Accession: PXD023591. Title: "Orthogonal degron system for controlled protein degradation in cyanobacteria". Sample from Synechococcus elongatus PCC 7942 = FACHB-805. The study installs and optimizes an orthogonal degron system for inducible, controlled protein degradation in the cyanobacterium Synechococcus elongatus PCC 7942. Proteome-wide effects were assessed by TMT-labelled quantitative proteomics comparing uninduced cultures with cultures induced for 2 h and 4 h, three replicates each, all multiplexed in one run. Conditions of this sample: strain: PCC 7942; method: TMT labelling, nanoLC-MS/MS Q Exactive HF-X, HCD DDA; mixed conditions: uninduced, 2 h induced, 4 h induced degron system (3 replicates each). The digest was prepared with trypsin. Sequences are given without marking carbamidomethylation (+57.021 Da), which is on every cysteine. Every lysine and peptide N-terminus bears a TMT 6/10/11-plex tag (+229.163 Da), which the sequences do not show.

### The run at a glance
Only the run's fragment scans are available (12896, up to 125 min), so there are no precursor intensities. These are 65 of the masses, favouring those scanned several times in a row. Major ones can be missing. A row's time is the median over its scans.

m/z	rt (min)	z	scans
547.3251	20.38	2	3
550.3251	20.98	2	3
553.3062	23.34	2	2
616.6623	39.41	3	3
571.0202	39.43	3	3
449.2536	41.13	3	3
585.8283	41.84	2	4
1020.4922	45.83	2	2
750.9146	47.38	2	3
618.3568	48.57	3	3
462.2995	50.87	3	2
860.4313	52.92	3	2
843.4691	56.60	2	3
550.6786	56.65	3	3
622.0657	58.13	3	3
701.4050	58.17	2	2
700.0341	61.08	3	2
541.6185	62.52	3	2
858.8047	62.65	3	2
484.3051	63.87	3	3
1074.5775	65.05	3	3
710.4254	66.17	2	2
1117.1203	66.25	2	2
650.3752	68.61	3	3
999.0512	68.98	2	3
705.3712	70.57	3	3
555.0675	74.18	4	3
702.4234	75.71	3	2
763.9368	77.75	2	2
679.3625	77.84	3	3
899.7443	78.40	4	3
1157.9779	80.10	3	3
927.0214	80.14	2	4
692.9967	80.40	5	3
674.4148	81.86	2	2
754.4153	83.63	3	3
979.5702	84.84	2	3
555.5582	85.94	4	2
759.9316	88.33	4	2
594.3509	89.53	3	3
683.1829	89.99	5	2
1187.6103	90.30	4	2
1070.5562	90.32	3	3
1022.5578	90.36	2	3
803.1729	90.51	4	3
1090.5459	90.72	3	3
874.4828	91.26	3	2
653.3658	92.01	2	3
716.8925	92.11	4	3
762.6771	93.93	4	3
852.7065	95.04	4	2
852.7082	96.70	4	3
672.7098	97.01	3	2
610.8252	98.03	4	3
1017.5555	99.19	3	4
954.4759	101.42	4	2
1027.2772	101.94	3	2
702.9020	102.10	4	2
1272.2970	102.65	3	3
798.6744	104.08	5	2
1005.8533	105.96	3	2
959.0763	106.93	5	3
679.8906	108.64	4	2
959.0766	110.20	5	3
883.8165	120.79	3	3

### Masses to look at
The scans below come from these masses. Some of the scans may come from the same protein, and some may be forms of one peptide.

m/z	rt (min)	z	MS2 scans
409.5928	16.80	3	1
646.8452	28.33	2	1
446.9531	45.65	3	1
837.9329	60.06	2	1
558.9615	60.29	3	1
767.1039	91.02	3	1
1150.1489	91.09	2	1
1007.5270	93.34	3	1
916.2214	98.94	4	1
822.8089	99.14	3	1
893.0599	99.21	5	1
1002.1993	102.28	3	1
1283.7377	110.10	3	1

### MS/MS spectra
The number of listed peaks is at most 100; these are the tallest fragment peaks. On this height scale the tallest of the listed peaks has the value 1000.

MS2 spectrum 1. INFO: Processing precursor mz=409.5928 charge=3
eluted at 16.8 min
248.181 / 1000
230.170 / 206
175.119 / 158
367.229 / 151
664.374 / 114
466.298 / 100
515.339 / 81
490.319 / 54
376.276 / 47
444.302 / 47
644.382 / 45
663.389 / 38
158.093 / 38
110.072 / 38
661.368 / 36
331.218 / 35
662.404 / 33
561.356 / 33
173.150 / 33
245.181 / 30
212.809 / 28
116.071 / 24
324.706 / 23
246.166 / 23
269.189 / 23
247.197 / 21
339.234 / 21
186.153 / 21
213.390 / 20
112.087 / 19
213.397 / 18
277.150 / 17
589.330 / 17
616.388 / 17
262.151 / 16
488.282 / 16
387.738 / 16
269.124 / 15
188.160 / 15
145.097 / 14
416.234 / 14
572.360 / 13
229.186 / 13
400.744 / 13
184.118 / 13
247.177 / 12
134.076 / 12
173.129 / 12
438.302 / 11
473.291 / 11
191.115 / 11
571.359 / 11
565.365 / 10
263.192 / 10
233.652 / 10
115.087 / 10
Labelled peaks:
| m/z | ion |
|---|---|
| 376.28 | y1 +K |
| 490.32 | y2 +N |
| 561.36 | y3 +A |
| 662.40 | y4 +T |
| 367.23 | b1 +H |
| 184.12 | b1^2 |
| 466.30 | b2 +V |
| 233.65 | b2^2 |
| 565.37 | b3 +V |
| 473.29 | y2-17 |
| 324.71 | b4-18^2 |
| 339.23 | a1 |
| 438.30 | a2 |
| 110.07 | immonium H |
| 230.17 | intact tag |
Assignment: HVVTANK
Confidence: 0.99
Protein: Homoserine dehydrogenase (Synpcc7942_2090, Q31LE9)

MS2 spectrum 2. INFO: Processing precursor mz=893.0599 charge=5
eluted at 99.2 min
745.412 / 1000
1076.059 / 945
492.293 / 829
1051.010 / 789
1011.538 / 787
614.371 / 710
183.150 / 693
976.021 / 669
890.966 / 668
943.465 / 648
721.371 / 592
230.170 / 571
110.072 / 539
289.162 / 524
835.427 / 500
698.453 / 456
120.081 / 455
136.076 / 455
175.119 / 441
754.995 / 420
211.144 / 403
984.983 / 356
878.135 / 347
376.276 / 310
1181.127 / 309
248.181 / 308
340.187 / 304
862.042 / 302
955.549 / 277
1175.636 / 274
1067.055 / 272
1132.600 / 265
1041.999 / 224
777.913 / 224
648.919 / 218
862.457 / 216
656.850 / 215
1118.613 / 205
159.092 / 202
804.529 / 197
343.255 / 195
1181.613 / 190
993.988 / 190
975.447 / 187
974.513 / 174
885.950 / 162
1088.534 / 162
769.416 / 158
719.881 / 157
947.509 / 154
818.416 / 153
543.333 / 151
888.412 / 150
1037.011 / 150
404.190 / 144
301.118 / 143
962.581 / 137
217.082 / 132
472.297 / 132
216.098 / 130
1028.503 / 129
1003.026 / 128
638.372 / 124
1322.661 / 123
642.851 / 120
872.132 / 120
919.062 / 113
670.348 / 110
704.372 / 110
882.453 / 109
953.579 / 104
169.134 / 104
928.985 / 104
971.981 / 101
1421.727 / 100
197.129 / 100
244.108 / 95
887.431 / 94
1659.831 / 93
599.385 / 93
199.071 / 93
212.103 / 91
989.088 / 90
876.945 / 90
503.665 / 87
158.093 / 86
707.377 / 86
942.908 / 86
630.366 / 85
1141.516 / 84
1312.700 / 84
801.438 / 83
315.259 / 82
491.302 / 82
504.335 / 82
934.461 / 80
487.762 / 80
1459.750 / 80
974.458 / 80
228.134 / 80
Labelled peaks:
| m/z | ion |
|---|---|
| 175.12 | y1 +R |
| 492.29 | y4 +FLG |
| 704.37 | y6 +PD |
| 818.42 | y7 +N |
| 974.51 | y8 +R |
| 487.76 | y8^2 |
| 670.35 | y11^2 +HLD |
| 719.88 | y12^2 +V |
| 769.42 | y13^2 +V |
| 862.46 | y14^2 +W |
| 890.97 | y15^2 +G |
| 947.51 | y16^2 +L |
| 976.02 | y17^2 +G |
| 1011.54 | y18^2 +A |
| 1076.06 | y19^2 +E |
| 1132.60 | y20^2 +L |
| 1181.13 | y21^2 +P |
| 343.26 | b1 +L |
| 472.30 | b2 +E |
| 543.33 | b3 +A |
| 614.37 | b4 +A |
| 745.41 | b5 +M |
| 955.55 | b7 +PL |
| 1118.61 | b8 +Y |
| 1175.64 | b9 +G |
| 1312.70 | b10 +H |
| 656.85 | b10^2 |
| 721.37 | b11^2 +E |
| 777.91 | b12^2 +L |
| 835.43 | b13^2 +D |
| 885.95 | b14^2 +T |
| 943.47 | b15^2 +D |
| 993.99 | b16^2 +T |
| 1051.01 | b17^2 +N |
| 158.09 | y1-17 |
| 1322.66 | y11-17 |
| 1421.73 | y12-17 |
| 882.45 | y15-17^2 |
| 1003.03 | y18-17^2 |
| 1067.06 | y19-18^2 |
| 876.95 | b14-18^2 |
| 934.46 | b15-18^2 |
| 984.98 | b16-18^2 |
| 1042.00 | b17-18^2 |
| 315.26 | a1 |
| 183.15 | internal-PL-28 |
| 199.07 | internal-DT-18 |
| 211.14 | internal-PL |
| 212.10 | internal-NP |
| 216.10 | internal-TN |
| 217.08 | internal-DT |
| 228.13 | internal-GLG |
| 244.11 | internal-GW |
| 340.19 | internal-PLE |
| 110.07 | immonium H |
| 120.08 | immonium F |
| 136.08 | immonium Y |
| 159.09 | immonium W |
| 230.17 | intact tag |
Assignment: LEAAMPLYGHELDTDTNPLEAGLGWVVHLDRNPDFLGR
Confidence: 0.99
Protein: Aminomethyltransferase (gcvT, Q31KT1)

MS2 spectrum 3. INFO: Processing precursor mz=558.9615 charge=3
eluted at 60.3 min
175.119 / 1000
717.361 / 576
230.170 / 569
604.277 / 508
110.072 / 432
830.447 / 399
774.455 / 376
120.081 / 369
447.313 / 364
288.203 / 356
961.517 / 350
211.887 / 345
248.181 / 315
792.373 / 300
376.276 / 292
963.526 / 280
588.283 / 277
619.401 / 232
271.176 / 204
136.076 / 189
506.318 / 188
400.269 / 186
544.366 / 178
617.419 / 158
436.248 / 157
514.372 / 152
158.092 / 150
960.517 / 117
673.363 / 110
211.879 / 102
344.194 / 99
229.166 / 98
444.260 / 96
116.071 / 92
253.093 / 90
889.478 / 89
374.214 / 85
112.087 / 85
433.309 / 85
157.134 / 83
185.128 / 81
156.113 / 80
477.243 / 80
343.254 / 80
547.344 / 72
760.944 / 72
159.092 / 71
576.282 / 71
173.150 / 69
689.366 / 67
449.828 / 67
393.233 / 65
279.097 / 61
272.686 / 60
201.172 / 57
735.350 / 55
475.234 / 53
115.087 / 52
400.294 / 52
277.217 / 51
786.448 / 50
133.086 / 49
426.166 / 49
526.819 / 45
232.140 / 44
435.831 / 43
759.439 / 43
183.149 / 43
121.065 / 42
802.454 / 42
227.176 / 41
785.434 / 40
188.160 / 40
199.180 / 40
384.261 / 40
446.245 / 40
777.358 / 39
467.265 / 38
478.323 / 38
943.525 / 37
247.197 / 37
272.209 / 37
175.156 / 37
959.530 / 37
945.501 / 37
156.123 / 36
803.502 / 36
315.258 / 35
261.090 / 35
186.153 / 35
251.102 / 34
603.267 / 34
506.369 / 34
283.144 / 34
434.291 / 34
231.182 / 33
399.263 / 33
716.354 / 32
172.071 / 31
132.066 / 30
Labelled peaks:
| m/z | ion |
|---|---|
| 175.12 | y1 +R |
| 374.21 | y3 +AQ |
| 673.36 | y6 +LAD |
| 786.45 | y7 +I |
| 588.28 | b4 |
| 735.35 | b5 +F |
| 792.37 | b6 +G |
| 158.09 | y1-17 |
| 112.09 | immonium R-17 |
| 120.08 | immonium F |
| 230.17 | intact tag |
Assignment: EGGDFGPILADAQR
Confidence: 0.99
Protein: Homoserine dehydrogenase (Synpcc7942_2090, Q31LE9)

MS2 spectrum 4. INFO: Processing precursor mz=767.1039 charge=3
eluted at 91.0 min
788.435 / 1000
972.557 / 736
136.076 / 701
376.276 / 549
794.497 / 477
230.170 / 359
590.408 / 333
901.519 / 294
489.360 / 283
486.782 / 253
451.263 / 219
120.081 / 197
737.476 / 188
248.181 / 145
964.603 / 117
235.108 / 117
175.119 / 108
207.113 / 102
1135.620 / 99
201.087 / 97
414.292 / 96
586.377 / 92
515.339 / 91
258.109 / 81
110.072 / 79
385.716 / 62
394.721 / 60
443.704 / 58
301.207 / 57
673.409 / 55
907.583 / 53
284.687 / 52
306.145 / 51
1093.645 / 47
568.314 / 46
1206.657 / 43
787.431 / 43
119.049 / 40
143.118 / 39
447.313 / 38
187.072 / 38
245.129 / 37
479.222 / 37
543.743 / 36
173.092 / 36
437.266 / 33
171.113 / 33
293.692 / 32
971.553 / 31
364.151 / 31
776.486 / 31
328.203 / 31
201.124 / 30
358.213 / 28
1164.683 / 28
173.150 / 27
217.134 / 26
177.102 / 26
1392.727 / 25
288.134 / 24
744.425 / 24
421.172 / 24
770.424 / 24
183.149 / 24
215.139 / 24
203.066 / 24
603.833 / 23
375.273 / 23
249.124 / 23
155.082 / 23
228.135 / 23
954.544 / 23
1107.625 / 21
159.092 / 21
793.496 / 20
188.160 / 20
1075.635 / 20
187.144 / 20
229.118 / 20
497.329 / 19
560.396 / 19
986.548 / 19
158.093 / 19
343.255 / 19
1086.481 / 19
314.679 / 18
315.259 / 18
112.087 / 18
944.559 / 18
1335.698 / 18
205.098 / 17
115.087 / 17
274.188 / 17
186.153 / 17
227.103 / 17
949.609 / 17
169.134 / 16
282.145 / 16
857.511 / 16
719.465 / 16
Labelled peaks:
| m/z | ion |
|---|---|
| 376.28 | y1 +K |
| 489.36 | y2 +I |
| 590.41 | y3 +T |
| 737.48 | y4 +F |
| 794.50 | y5 +G |
| 907.58 | y6 +L |
| 964.60 | y7 +G |
| 1093.65 | y8 +E |
| 1164.68 | y9 +A |
| 301.21 | b1 +A |
| 414.29 | b2 +I |
| 515.34 | b3 +T |
| 586.38 | b4 +A |
| 673.41 | b5 +S |
| 788.44 | b6 +D |
| 901.52 | b7 +I |
| 972.56 | b8 +A |
| 1135.62 | b9 +Y |
| 1206.66 | b10 +A |
| 1335.70 | b11 +E |
| 1392.73 | b12 +G |
| 719.47 | y4-18 |
| 776.49 | y5-18 |
| 1075.64 | y8-18 |
| 497.33 | b3-18 |
| 770.42 | b6-18 |
| 954.54 | b8-18 |
| 944.56 | a8 |
| 1107.63 | a9 |
| 143.12 | internal-GL-28 |
| 155.08 | internal-TA-18 |
| 171.11 | internal-GL |
| 173.09 | internal-TA |
| 177.10 | internal-GF-28 |
| 187.07 | internal-EG |
| 187.14 | internal-IT-28 |
| 201.09 | internal-AE |
| 201.12 | internal-DI-28 |
| 203.07 | internal-SD |
| 205.10 | internal-GF |
| 207.11 | internal-AY-28 |
| 215.14 | internal-IT |
| 228.14 | internal-GLG |
| 229.12 | internal-DI |
| 235.11 | internal-AY |
| 249.12 | internal-FT |
| 258.11 | internal-AEG |
| 306.15 | internal-AYA |
| 364.15 | internal-YAE |
| 421.17 | internal-YAEG |
| 120.08 | immonium F |
| 136.08 | immonium Y |
| 230.17 | intact tag |
Assignment: AITASDIAYAEGLGFTIK
Confidence: 0.99
Protein: Homoserine dehydrogenase (Synpcc7942_2090, Q31LE9)

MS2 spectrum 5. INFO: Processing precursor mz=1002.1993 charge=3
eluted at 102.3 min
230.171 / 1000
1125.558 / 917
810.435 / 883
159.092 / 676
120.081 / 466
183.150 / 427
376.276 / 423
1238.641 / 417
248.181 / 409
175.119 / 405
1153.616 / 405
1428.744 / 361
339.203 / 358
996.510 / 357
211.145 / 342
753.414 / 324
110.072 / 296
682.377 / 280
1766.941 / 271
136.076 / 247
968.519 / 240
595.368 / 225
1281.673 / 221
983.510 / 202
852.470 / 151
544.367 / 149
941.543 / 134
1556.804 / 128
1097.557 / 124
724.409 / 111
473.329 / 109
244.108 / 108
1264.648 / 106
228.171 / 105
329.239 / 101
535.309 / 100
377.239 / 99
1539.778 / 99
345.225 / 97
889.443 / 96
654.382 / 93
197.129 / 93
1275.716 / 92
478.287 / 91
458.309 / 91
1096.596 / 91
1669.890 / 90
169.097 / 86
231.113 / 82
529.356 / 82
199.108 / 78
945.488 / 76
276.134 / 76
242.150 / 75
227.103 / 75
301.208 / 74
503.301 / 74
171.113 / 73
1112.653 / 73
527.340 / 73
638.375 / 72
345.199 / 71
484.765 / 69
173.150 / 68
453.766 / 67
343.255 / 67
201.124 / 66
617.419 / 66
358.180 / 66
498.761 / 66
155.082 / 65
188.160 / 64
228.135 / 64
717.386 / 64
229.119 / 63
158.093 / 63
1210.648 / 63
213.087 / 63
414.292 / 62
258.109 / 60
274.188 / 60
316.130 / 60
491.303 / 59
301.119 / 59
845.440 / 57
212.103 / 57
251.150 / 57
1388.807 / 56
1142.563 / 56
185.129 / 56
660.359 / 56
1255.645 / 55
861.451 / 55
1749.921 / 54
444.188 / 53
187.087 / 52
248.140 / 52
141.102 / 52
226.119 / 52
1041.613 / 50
Labelled peaks:
| m/z | ion |
|---|---|
| 175.12 | y1 +R |
| 274.19 | y2 +V |
| 345.23 | y3 +A |
| 458.31 | y4 +L |
| 595.37 | y5 +H |
| 724.41 | y6 +E |
| 852.47 | y7 +Q |
| 983.51 | y8 +M |
| 1096.60 | y9 +L |
| 1153.62 | y10 +G |
| 1281.67 | y11 +Q |
| 1428.74 | y12 +F |
| 1556.80 | y13 +Q |
| 1669.89 | y14 +L |
| 1766.94 | y15 +P |
| 377.24 | b1 +F |
| 478.29 | b2 +T |
| 535.31 | b3 +G |
| 682.38 | b4 +F |
| 753.41 | b5 +A |
| 810.44 | b6 +G |
| 996.51 | b7 +W |
| 1125.56 | b8 +E |
| 1238.64 | b9 +L |
| 158.09 | y1-17 |
| 1264.65 | y11-17 |
| 1539.78 | y13-17 |
| 1749.92 | y15-17 |
| 1255.65 | y22-17^2 |
| 654.38 | a4 |
| 968.52 | a7 |
| 1097.56 | a8 |
| 1210.65 | a9 |
| 171.11 | internal-GL |
| 183.15 | internal-LP-28 |
| 185.13 | internal-LA |
| 211.15 | internal-LP |
| 242.15 | internal-LQ |
| 244.11 | internal-GW |
| 248.14 | internal-QF-28 |
| 251.15 | internal-HL |
| 258.11 | internal-QE |
| 276.13 | internal-QF |
| 316.13 | internal-WE |
| 339.20 | internal-PLQ |
| 444.19 | internal-AGWE |
| 110.07 | immonium H |
| 120.08 | immonium F |
| 159.09 | immonium W |
| 230.17 | intact tag |
Assignment: FTGFAGWELPLQFQGLMQEHLAVR
Confidence: 0.99
Protein: Aminomethyltransferase (gcvT, Q31KT1)

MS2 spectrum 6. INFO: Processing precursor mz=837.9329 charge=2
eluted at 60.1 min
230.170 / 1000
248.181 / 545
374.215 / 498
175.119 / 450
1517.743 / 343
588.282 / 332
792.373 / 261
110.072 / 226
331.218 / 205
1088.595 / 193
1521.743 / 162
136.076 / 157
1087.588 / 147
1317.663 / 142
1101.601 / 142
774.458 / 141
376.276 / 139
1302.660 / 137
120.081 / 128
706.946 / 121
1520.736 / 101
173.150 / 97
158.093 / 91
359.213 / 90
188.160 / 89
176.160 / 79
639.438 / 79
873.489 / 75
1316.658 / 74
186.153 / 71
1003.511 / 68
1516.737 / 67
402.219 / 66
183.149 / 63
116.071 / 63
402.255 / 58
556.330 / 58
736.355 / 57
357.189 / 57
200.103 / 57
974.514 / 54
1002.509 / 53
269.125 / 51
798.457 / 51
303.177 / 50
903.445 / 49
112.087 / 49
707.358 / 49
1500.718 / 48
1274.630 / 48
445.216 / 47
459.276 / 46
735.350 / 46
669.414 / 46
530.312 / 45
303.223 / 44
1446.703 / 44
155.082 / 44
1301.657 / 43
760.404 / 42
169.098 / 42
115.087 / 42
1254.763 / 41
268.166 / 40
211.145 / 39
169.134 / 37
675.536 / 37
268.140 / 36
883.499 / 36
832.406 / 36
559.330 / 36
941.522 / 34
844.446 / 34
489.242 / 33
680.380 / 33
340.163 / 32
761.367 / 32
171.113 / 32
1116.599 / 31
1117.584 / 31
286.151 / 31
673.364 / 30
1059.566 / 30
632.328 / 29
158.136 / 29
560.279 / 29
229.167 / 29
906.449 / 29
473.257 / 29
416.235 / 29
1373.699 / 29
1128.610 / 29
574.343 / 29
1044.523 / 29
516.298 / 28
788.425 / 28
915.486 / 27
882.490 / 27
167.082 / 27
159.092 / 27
Same neutral mass as scan 3, in a different charge state and at about the same time. Recurring here: scan 3's b4, b5, b6, y1, y3 and y6.
Labelled peaks:
| m/z | ion |
|---|---|
| 175.12 | y1 +R |
| 303.18 | y2 +Q |
| 374.22 | y3 +A |
| 489.24 | y4 +D |
| 560.28 | y5 +A |
| 673.36 | y6 +L |
| 883.50 | y8 +PI |
| 1087.59 | y10 +FG |
| 1316.66 | y13 +GGD |
| 359.21 | b1 +E |
| 416.24 | b2 +G |
| 473.26 | b3 +G |
| 588.28 | b4 +D |
| 735.35 | b5 +F |
| 792.37 | b6 +G |
| 1002.51 | b8 +PI |
| 1301.66 | b11 +LAD |
| 158.09 | y1-17 |
| 286.15 | y2-17 |
| 357.19 | y3-17 |
| 331.22 | a1 |
| 707.36 | a5 |
| 974.51 | a8 |
| 268.17 | internal-GPI |
| 112.09 | immonium R-17 |
| 120.08 | immonium F |
| 230.17 | intact tag |
| 1088.60 | y10+i |
Assignment: EGGDFGPILADAQR
Confidence: 0.99
Protein: Homoserine dehydrogenase (Synpcc7942_2090, Q31LE9)

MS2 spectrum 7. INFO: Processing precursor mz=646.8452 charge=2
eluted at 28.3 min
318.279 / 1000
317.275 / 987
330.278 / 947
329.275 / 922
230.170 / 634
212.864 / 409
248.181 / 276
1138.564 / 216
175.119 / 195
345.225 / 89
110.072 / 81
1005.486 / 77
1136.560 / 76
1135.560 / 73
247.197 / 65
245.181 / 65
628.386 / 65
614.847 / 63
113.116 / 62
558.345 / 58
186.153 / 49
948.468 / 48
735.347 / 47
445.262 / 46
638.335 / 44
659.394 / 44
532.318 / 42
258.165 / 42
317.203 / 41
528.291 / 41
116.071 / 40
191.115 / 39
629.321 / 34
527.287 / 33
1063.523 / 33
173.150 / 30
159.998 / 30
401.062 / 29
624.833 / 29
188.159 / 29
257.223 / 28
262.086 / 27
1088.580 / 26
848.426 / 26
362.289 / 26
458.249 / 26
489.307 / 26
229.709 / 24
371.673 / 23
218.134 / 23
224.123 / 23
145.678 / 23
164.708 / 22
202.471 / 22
Labelled peaks:
| m/z | ion |
|---|---|
| 175.12 | y1 +R |
| 345.23 | y3 +GI |
| 735.35 | y6 +TCE |
| 848.43 | y7 +I |
| 317.20 | b1 +S |
| 445.26 | b2 +Q |
| 558.35 | b3 +I |
| 659.39 | b4 +T |
| 948.47 | b6 +CE |
| 1005.49 | b7 +G |
| 638.34 | prec-17^2 |
| 230.17 | intact tag |
Assignment: SQITCEGIR
Confidence: 0.90
Protein: Homoserine dehydrogenase (Synpcc7942_2090, Q31LE9)

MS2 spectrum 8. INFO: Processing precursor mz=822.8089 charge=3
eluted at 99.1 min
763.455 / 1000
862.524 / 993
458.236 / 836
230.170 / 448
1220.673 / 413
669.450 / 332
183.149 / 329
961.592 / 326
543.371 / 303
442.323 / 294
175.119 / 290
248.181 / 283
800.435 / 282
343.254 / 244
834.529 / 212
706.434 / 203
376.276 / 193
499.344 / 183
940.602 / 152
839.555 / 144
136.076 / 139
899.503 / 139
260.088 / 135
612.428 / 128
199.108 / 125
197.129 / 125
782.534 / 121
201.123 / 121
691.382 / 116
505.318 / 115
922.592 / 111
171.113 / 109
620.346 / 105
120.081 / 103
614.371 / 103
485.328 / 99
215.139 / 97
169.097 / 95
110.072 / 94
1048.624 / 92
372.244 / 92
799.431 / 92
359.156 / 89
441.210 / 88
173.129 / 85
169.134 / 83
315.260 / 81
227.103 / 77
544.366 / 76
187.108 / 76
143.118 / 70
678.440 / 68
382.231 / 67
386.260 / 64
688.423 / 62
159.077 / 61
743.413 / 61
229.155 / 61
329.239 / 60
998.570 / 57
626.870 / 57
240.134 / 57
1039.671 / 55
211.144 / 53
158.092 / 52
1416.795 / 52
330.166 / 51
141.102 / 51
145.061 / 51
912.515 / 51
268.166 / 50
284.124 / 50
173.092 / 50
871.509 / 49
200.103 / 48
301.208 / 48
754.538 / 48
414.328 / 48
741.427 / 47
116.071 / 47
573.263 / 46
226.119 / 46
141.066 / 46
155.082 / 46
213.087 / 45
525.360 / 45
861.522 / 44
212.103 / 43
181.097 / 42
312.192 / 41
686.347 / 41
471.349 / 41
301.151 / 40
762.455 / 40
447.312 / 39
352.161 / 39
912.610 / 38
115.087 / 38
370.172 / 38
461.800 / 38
Labelled peaks:
| m/z | ion |
|---|---|
| 175.12 | y1 +R |
| 181.10 | y3^2 +AD |
| 458.24 | y4 +P |
| 573.26 | y5 +D |
| 686.35 | y6 +L |
| 799.43 | y7 +L |
| 912.52 | y8 +I |
| 329.24 | b1 +V |
| 386.26 | b2 +G |
| 499.34 | b3 +L |
| 612.43 | b4 +L |
| 669.45 | b5 +G |
| 782.53 | b6 +L |
| 839.56 | b7 +G |
| 940.60 | b8 +T |
| 1039.67 | b9 +V |
| 158.09 | y1-17 |
| 441.21 | y4-17 |
| 922.59 | b8-18 |
| 471.35 | a3 |
| 754.54 | a6 |
| 912.61 | a8 |
| 284.12 | internal-DPA |
| 301.15 | internal-TAQ |
| 230.17 | intact tag |
Assignment: VGLLGLGTVGTGTAQILLDPADR
Confidence: 0.99
Protein: Homoserine dehydrogenase (Synpcc7942_2090, Q31LE9)

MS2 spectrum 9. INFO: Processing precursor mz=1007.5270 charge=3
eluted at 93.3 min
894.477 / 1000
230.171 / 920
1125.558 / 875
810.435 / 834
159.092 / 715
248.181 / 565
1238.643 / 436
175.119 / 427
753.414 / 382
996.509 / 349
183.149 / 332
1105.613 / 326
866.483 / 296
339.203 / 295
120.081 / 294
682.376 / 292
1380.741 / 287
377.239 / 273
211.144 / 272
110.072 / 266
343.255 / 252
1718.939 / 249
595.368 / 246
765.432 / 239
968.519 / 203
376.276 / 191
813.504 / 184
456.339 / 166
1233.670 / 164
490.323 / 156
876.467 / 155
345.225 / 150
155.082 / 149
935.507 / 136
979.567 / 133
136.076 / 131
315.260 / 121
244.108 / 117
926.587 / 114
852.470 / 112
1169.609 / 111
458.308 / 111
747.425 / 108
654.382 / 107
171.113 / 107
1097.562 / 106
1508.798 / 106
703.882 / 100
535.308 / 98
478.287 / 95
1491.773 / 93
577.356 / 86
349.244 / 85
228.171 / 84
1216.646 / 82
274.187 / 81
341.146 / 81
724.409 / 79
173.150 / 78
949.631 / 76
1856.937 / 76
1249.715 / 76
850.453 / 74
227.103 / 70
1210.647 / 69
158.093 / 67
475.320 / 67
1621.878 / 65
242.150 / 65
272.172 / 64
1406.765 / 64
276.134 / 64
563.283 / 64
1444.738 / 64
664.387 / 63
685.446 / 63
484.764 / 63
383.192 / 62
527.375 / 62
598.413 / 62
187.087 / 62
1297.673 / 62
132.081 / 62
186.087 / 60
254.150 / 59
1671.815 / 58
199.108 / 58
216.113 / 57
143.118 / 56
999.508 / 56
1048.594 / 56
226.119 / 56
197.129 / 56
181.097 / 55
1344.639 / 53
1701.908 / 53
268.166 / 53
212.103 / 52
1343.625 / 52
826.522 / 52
Against scan 5, the neutral mass is about 15.98 Da heavier. Shared peaks include scan 5's b9, y1, y2, y3, y4, y5, y6 and y7. Shifted by that mass: scan 5's y8 to 999.51, y10 to 1169.61, y11 to 1297.67, y12 to 1444.74.
Labelled peaks:
| m/z | ion |
|---|---|
| 175.12 | y1 +R |
| 274.19 | y2 +V |
| 345.23 | y3 +A |
| 458.31 | y4 +L |
| 595.37 | y5 +H |
| 724.41 | y6 +E |
| 852.47 | y7 +Q |
| 999.51 | y8 +M(+15.99) |
| 1169.61 | y10 +GL |
| 1297.67 | y11 +Q |
| 1444.74 | y12 +F |
| 377.24 | b1 +F |
| 478.29 | b2 +T |
| 535.31 | b3 +G |
| 682.38 | b4 +F |
| 753.41 | b5 +A |
| 810.44 | b6 +G |
| 996.51 | b7 +W |
| 1125.56 | b8 +E |
| 1238.64 | b9 +L |
| 158.09 | y1-17 |
| 935.51 | y8-64 |
| 1048.59 | y9-64 |
| 1105.61 | y10-64 |
| 1233.67 | y11-64 |
| 1380.74 | y12-64 |
| 1508.80 | y13-64 |
| 1621.88 | y14-64 |
| 1718.94 | y15-64 |
| 1097.56 | y18-17^2 |
| 349.24 | a1 |
| 654.38 | a4 |
| 968.52 | a7 |
| 1210.65 | a9 |
| 276.13 | internal-GFA |
| 339.20 | internal-PLQ |
| 110.07 | immonium H |
| 120.08 | immonium F |
| 159.09 | immonium W |
| 230.17 | intact tag |
Assignment: FTGFAGWELPLQFQGLM(+15.99)QEHLAVR
Confidence: 0.99
Protein: Aminomethyltransferase (gcvT, Q31KT1)

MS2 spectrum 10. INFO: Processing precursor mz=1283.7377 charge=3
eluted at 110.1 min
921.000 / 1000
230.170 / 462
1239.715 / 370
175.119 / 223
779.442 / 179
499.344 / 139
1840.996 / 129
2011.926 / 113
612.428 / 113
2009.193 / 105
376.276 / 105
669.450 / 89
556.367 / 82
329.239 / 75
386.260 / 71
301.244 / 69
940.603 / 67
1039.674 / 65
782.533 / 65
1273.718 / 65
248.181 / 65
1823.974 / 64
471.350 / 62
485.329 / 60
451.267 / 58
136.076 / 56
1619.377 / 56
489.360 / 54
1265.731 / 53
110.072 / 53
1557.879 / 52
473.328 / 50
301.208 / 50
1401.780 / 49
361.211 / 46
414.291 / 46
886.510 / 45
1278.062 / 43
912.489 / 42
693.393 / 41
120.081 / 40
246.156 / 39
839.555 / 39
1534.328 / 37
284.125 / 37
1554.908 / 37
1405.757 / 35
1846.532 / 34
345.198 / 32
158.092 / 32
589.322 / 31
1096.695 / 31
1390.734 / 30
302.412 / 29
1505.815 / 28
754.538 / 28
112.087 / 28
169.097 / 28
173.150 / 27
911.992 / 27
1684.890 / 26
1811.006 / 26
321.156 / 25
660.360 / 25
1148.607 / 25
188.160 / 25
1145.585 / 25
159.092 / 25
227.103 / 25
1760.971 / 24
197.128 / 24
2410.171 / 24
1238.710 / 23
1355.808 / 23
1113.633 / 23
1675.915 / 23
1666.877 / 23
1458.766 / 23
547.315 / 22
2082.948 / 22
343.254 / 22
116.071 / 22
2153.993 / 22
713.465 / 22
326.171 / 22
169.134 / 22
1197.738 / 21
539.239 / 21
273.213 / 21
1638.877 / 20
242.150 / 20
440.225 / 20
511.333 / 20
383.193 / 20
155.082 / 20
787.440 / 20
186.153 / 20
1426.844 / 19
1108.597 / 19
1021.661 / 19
Compared with scan 8, the neutral mass is about 1382.79 Da heavier. The peaks in common include that scan's b3, b4, b5, b6, b7, b8, b9 and y1. Moved by the same mass: scan 8's y4 to 1841.00 (y15 here).
Labelled peaks:
| m/z | ion |
|---|---|
| 175.12 | y1 +R |
| 451.27 | y3 +LY |
| 693.39 | y5 +LE |
| 1273.72 | y10 |
| 1401.78 | y11 +Q |
| 1557.88 | y12 +R |
| 779.44 | y12^2 |
| 1841.00 | y15 +PAD |
| 921.00 | y15^2 |
| 1405.76 | y25^2 |
| 1505.82 | y27^2 +TV |
| 1534.33 | y28^2 +G |
| 1619.38 | y30^2 +GL |
| 1675.92 | y31^2 +L |
| 1760.97 | y33^2 +GL |
| 329.24 | b1 +V |
| 386.26 | b2 +G |
| 499.34 | b3 +L |
| 612.43 | b4 +L |
| 669.45 | b5 +G |
| 782.53 | b6 +L |
| 839.56 | b7 +G |
| 940.60 | b8 +T |
| 1039.67 | b9 +V |
| 1096.70 | b10 +G |
| 1197.74 | b11 +T |
| 1355.81 | b13 +GT |
| 1426.84 | b14 +A |
| 1554.91 | b15 +Q |
| 2009.19 | b19 |
| 158.09 | y1-17 |
| 321.16 | y2-17 |
| 1823.97 | y15-17 |
| 911.99 | y15-18^2 |
| 912.49 | y15-17^2 |
| 1021.66 | b9-18 |
| 301.24 | a1 |
| 471.35 | a3 |
| 754.54 | a6 |
| 1278.06 | prec-17^3 |
| 169.10 | internal-PA |
| 242.15 | internal-QI |
| 284.13 | internal-DPA |
| 326.17 | internal-LDP |
| 440.23 | internal-PADR |
| 112.09 | immonium R-17 |
| 136.08 | immonium Y |
| 230.17 | intact tag |
Assignment: VGLLGLGTVGTGTAQILLDPADRQPLLQELELYR
Confidence: 0.99
Protein: Homoserine dehydrogenase (Synpcc7942_2090, Q31LE9)

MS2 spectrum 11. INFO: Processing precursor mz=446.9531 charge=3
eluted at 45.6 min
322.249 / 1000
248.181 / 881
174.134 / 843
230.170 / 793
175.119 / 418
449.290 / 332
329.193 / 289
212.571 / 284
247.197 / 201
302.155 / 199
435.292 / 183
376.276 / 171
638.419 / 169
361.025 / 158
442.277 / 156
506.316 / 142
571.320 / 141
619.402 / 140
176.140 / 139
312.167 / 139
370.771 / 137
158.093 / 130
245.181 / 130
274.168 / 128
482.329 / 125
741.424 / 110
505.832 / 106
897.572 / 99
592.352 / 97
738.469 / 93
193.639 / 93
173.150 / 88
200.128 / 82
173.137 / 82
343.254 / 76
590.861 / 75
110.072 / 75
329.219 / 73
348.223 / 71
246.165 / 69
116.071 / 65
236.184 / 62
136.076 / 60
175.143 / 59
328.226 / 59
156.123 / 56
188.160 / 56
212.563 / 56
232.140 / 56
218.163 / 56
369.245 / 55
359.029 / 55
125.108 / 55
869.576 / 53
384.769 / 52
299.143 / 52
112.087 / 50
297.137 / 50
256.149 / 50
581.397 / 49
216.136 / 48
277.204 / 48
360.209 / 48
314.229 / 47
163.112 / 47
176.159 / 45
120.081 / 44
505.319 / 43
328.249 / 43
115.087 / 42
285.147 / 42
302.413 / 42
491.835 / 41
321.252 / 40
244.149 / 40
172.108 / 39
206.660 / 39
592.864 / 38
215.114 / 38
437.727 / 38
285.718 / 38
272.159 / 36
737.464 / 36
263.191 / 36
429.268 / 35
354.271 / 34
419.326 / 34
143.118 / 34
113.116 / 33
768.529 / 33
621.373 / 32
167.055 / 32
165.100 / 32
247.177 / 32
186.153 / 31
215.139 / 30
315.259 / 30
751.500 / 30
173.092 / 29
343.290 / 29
Labelled peaks:
| m/z | ion |
|---|---|
| 175.12 | y1 +R |
| 232.14 | y2 +G |
| 329.19 | y3 +P |
| 165.10 | y3^2 |
| 442.28 | y4 +L |
| 571.32 | y5 +E |
| 741.42 | y7 +GL |
| 193.64 | b1^2 +R |
| 328.23 | b4^2 +LVG |
| 768.53 | b5 +L |
| 384.77 | b5^2 |
| 897.57 | b6 +E |
| 449.29 | b6^2 |
| 505.83 | b7^2 +L |
| 158.09 | y1-17 |
| 215.11 | y2-17 |
| 312.17 | y3-17 |
| 482.33 | b2-17 |
| 581.40 | b3-17 |
| 638.42 | b4-17 |
| 751.50 | b5-17 |
| 869.58 | a6 |
| 112.09 | immonium R-17 |
| 230.17 | intact tag |
Assignment: RLVGLELPGR
Confidence: 0.99
Protein: Aminomethyltransferase (gcvT, Q31KT1)

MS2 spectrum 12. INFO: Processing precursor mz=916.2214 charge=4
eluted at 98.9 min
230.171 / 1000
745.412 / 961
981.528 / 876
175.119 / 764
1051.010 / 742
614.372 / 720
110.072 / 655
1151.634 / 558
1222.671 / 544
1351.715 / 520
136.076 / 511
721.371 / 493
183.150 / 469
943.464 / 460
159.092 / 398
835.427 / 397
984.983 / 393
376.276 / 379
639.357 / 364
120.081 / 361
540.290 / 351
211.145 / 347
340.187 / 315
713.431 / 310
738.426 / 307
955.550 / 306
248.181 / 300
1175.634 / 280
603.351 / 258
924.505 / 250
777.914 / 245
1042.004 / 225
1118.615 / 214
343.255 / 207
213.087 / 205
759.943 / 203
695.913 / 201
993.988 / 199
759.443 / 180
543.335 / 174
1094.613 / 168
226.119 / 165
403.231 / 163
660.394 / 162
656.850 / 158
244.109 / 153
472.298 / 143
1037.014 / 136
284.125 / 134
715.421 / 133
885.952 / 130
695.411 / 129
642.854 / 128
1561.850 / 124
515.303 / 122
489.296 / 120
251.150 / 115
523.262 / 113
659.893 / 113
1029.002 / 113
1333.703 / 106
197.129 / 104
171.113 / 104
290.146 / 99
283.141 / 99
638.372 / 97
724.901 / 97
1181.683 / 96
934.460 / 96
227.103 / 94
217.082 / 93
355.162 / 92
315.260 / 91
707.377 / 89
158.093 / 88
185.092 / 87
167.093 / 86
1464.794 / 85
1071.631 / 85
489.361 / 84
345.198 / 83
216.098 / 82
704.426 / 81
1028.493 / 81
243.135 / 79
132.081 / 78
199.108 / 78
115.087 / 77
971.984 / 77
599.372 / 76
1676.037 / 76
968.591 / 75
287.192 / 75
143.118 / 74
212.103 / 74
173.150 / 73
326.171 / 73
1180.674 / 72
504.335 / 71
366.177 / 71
Compared with scan 2, this peptide measures about 799.41 Da lighter. Recurring here: that scan's b11^2, b12^2, b13^2, b14^2, b15^2, b16^2, b17^2 and y1.
Labelled peaks:
| m/z | ion |
|---|---|
| 175.12 | y1 +R |
| 290.15 | y2 +D |
| 403.23 | y3 +L |
| 540.29 | y4 +H |
| 639.36 | y5 +V |
| 738.43 | y6 +V |
| 924.51 | y7 +W |
| 981.53 | y8 +G |
| 1094.61 | y9 +L |
| 1151.63 | y10 +G |
| 1222.67 | y11 +A |
| 1351.72 | y12 +E |
| 1464.79 | y13 +L |
| 1561.85 | y14 +P |
| 343.26 | b1 +L |
| 472.30 | b2 +E |
| 543.34 | b3 +A |
| 614.37 | b4 +A |
| 745.41 | b5 +M |
| 955.55 | b7 +PL |
| 1118.62 | b8 +Y |
| 1175.63 | b9 +G |
| 656.85 | b10^2 +H |
| 721.37 | b11^2 +E |
| 777.91 | b12^2 +L |
| 835.43 | b13^2 +D |
| 885.95 | b14^2 +T |
| 943.46 | b15^2 +D |
| 993.99 | b16^2 +T |
| 1051.01 | b17^2 +N |
| 158.09 | y1-17 |
| 523.26 | y4-17 |
| 1333.70 | y12-18 |
| 934.46 | b15-18^2 |
| 984.98 | b16-18^2 |
| 1042.00 | b17-18^2 |
| 315.26 | a1 |
| 143.12 | internal-GL-28 |
| 171.11 | internal-GL |
| 183.15 | internal-PL-28 |
| 211.15 | internal-PL |
| 212.10 | internal-NP |
| 216.10 | internal-TN |
| 217.08 | internal-DT |
| 243.14 | internal-EL |
| 244.11 | internal-GW |
| 251.15 | internal-HL |
| 340.19 | internal-PLE |
| 366.18 | internal-HLD |
| 110.07 | immonium H |
| 136.08 | immonium Y |
| 159.09 | immonium W |
| 230.17 | intact tag |
Assignment: LEAAMPLYGHELDTDTNPLEAGLGWVVHLDR
Confidence: 0.99
Protein: Aminomethyltransferase (gcvT, Q31KT1)

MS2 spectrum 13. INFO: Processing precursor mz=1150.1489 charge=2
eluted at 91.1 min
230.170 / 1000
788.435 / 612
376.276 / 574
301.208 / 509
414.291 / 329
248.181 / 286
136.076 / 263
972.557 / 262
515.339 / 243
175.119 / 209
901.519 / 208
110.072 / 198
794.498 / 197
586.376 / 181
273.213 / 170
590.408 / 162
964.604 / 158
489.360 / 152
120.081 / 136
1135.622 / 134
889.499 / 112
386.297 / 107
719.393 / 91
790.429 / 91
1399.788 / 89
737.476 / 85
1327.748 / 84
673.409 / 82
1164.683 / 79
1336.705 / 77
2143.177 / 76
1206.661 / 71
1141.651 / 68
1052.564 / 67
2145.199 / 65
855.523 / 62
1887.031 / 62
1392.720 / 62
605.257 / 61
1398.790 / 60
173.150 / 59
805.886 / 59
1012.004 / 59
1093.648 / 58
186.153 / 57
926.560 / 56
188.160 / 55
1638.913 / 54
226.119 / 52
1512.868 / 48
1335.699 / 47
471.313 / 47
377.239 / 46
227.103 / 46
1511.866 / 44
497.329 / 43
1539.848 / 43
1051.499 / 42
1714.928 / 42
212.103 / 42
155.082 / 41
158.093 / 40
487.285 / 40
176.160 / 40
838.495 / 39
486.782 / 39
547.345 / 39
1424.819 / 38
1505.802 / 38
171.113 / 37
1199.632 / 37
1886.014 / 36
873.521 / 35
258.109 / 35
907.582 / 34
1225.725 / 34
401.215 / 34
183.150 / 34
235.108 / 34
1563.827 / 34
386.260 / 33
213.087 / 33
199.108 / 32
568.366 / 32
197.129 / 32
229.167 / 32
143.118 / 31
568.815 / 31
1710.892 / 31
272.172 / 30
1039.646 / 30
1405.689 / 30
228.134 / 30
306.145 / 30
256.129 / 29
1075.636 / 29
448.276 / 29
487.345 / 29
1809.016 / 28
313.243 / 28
Same neutral mass as scan 4, in a different charge state and at about the same time. Recurring here: scan 4's y2, y3, y4, y5, y6, y7, y8 and y9.
Labelled peaks:
| m/z | ion |
|---|---|
| 376.28 | y1 +K |
| 489.36 | y2 +I |
| 590.41 | y3 +T |
| 737.48 | y4 +F |
| 794.50 | y5 +G |
| 907.58 | y6 +L |
| 964.60 | y7 +G |
| 1093.65 | y8 +E |
| 1164.68 | y9 +A |
| 1327.75 | y10 +Y |
| 1398.79 | y11 +A |
| 1511.87 | y12 +I |
| 1886.01 | y16 |
| 301.21 | b1 +A |
| 414.29 | b2 +I |
| 515.34 | b3 +T |
| 586.38 | b4 +A |
| 673.41 | b5 +S |
| 788.44 | b6 +D |
| 901.52 | b7 +I |
| 972.56 | b8 +A |
| 1135.62 | b9 +Y |
| 1206.66 | b10 +A |
| 1335.70 | b11 +E |
| 1392.72 | b12 +G |
| 1505.80 | b13 +L |
| 1075.64 | y8-18 |
| 497.33 | b3-18 |
| 568.37 | b4-18 |
| 273.21 | a1 |
| 386.30 | a2 |
| 487.35 | a3 |
| 873.52 | a7 |
| 143.12 | internal-GL-28 |
| 171.11 | internal-GL |
| 228.13 | internal-GLG |
| 235.11 | internal-AY |
| 258.11 | internal-AEG |
| 306.15 | internal-AYA |
| 120.08 | immonium F |
| 136.08 | immonium Y |
| 230.17 | intact tag |
| 1399.79 | y11+i |
| 1512.87 | y12+i |
| 1887.03 | y16+i |
Assignment: AITASDIAYAEGLGFTIK
Confidence: 0.99
Protein: Homoserine dehydrogenase (Synpcc7942_2090, Q31LE9)

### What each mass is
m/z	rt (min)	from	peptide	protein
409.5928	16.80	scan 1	HVVTANK	Homoserine dehydrogenase (Q31LE9)
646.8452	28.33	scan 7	SQITCEGIR	Homoserine dehydrogenase (Q31LE9)
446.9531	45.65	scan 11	RLVGLELPGR	gcvT
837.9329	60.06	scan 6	EGGDFGPILADAQR	Homoserine dehydrogenase (Q31LE9)
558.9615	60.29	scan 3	EGGDFGPILADAQR	Homoserine dehydrogenase (Q31LE9)
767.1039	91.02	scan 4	AITASDIAYAEGLGFTIK	Homoserine dehydrogenase (Q31LE9)
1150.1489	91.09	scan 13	AITASDIAYAEGLGFTIK	Homoserine dehydrogenase (Q31LE9)
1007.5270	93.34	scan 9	FTGFAGWELPLQFQGLM(+15.99)QEHLAVR	gcvT
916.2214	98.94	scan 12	LEAAMPLYGHELDTDTNPLEAGLGWVVHLDR	gcvT
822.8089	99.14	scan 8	VGLLGLGTVGTGTAQILLDPADR	Homoserine dehydrogenase (Q31LE9)
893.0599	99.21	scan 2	LEAAMPLYGHELDTDTNPLEAGLGWVVHLDRNPDFLGR	gcvT
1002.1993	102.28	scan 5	FTGFAGWELPLQFQGLMQEHLAVR	gcvT
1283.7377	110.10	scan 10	VGLLGLGTVGTGTAQILLDPADRQPLLQELELYR	Homoserine dehydrogenase (Q31LE9)

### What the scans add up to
- Scans 1, 3, 4, 6, 7, 8, 10 and 13: 6 peptides of Homoserine dehydrogenase (Synpcc7942_2090, Q31LE9). These scans cover residues 18-51, 109-115, 182-195 and 231-257 of its 445 residues.
- Scans 2, 5, 9, 11 and 12: 4 peptides of Aminomethyltransferase (gcvT, Q31KT1). These scans cover residues 25-48, 239-276 and 290-299 of its 372 residues.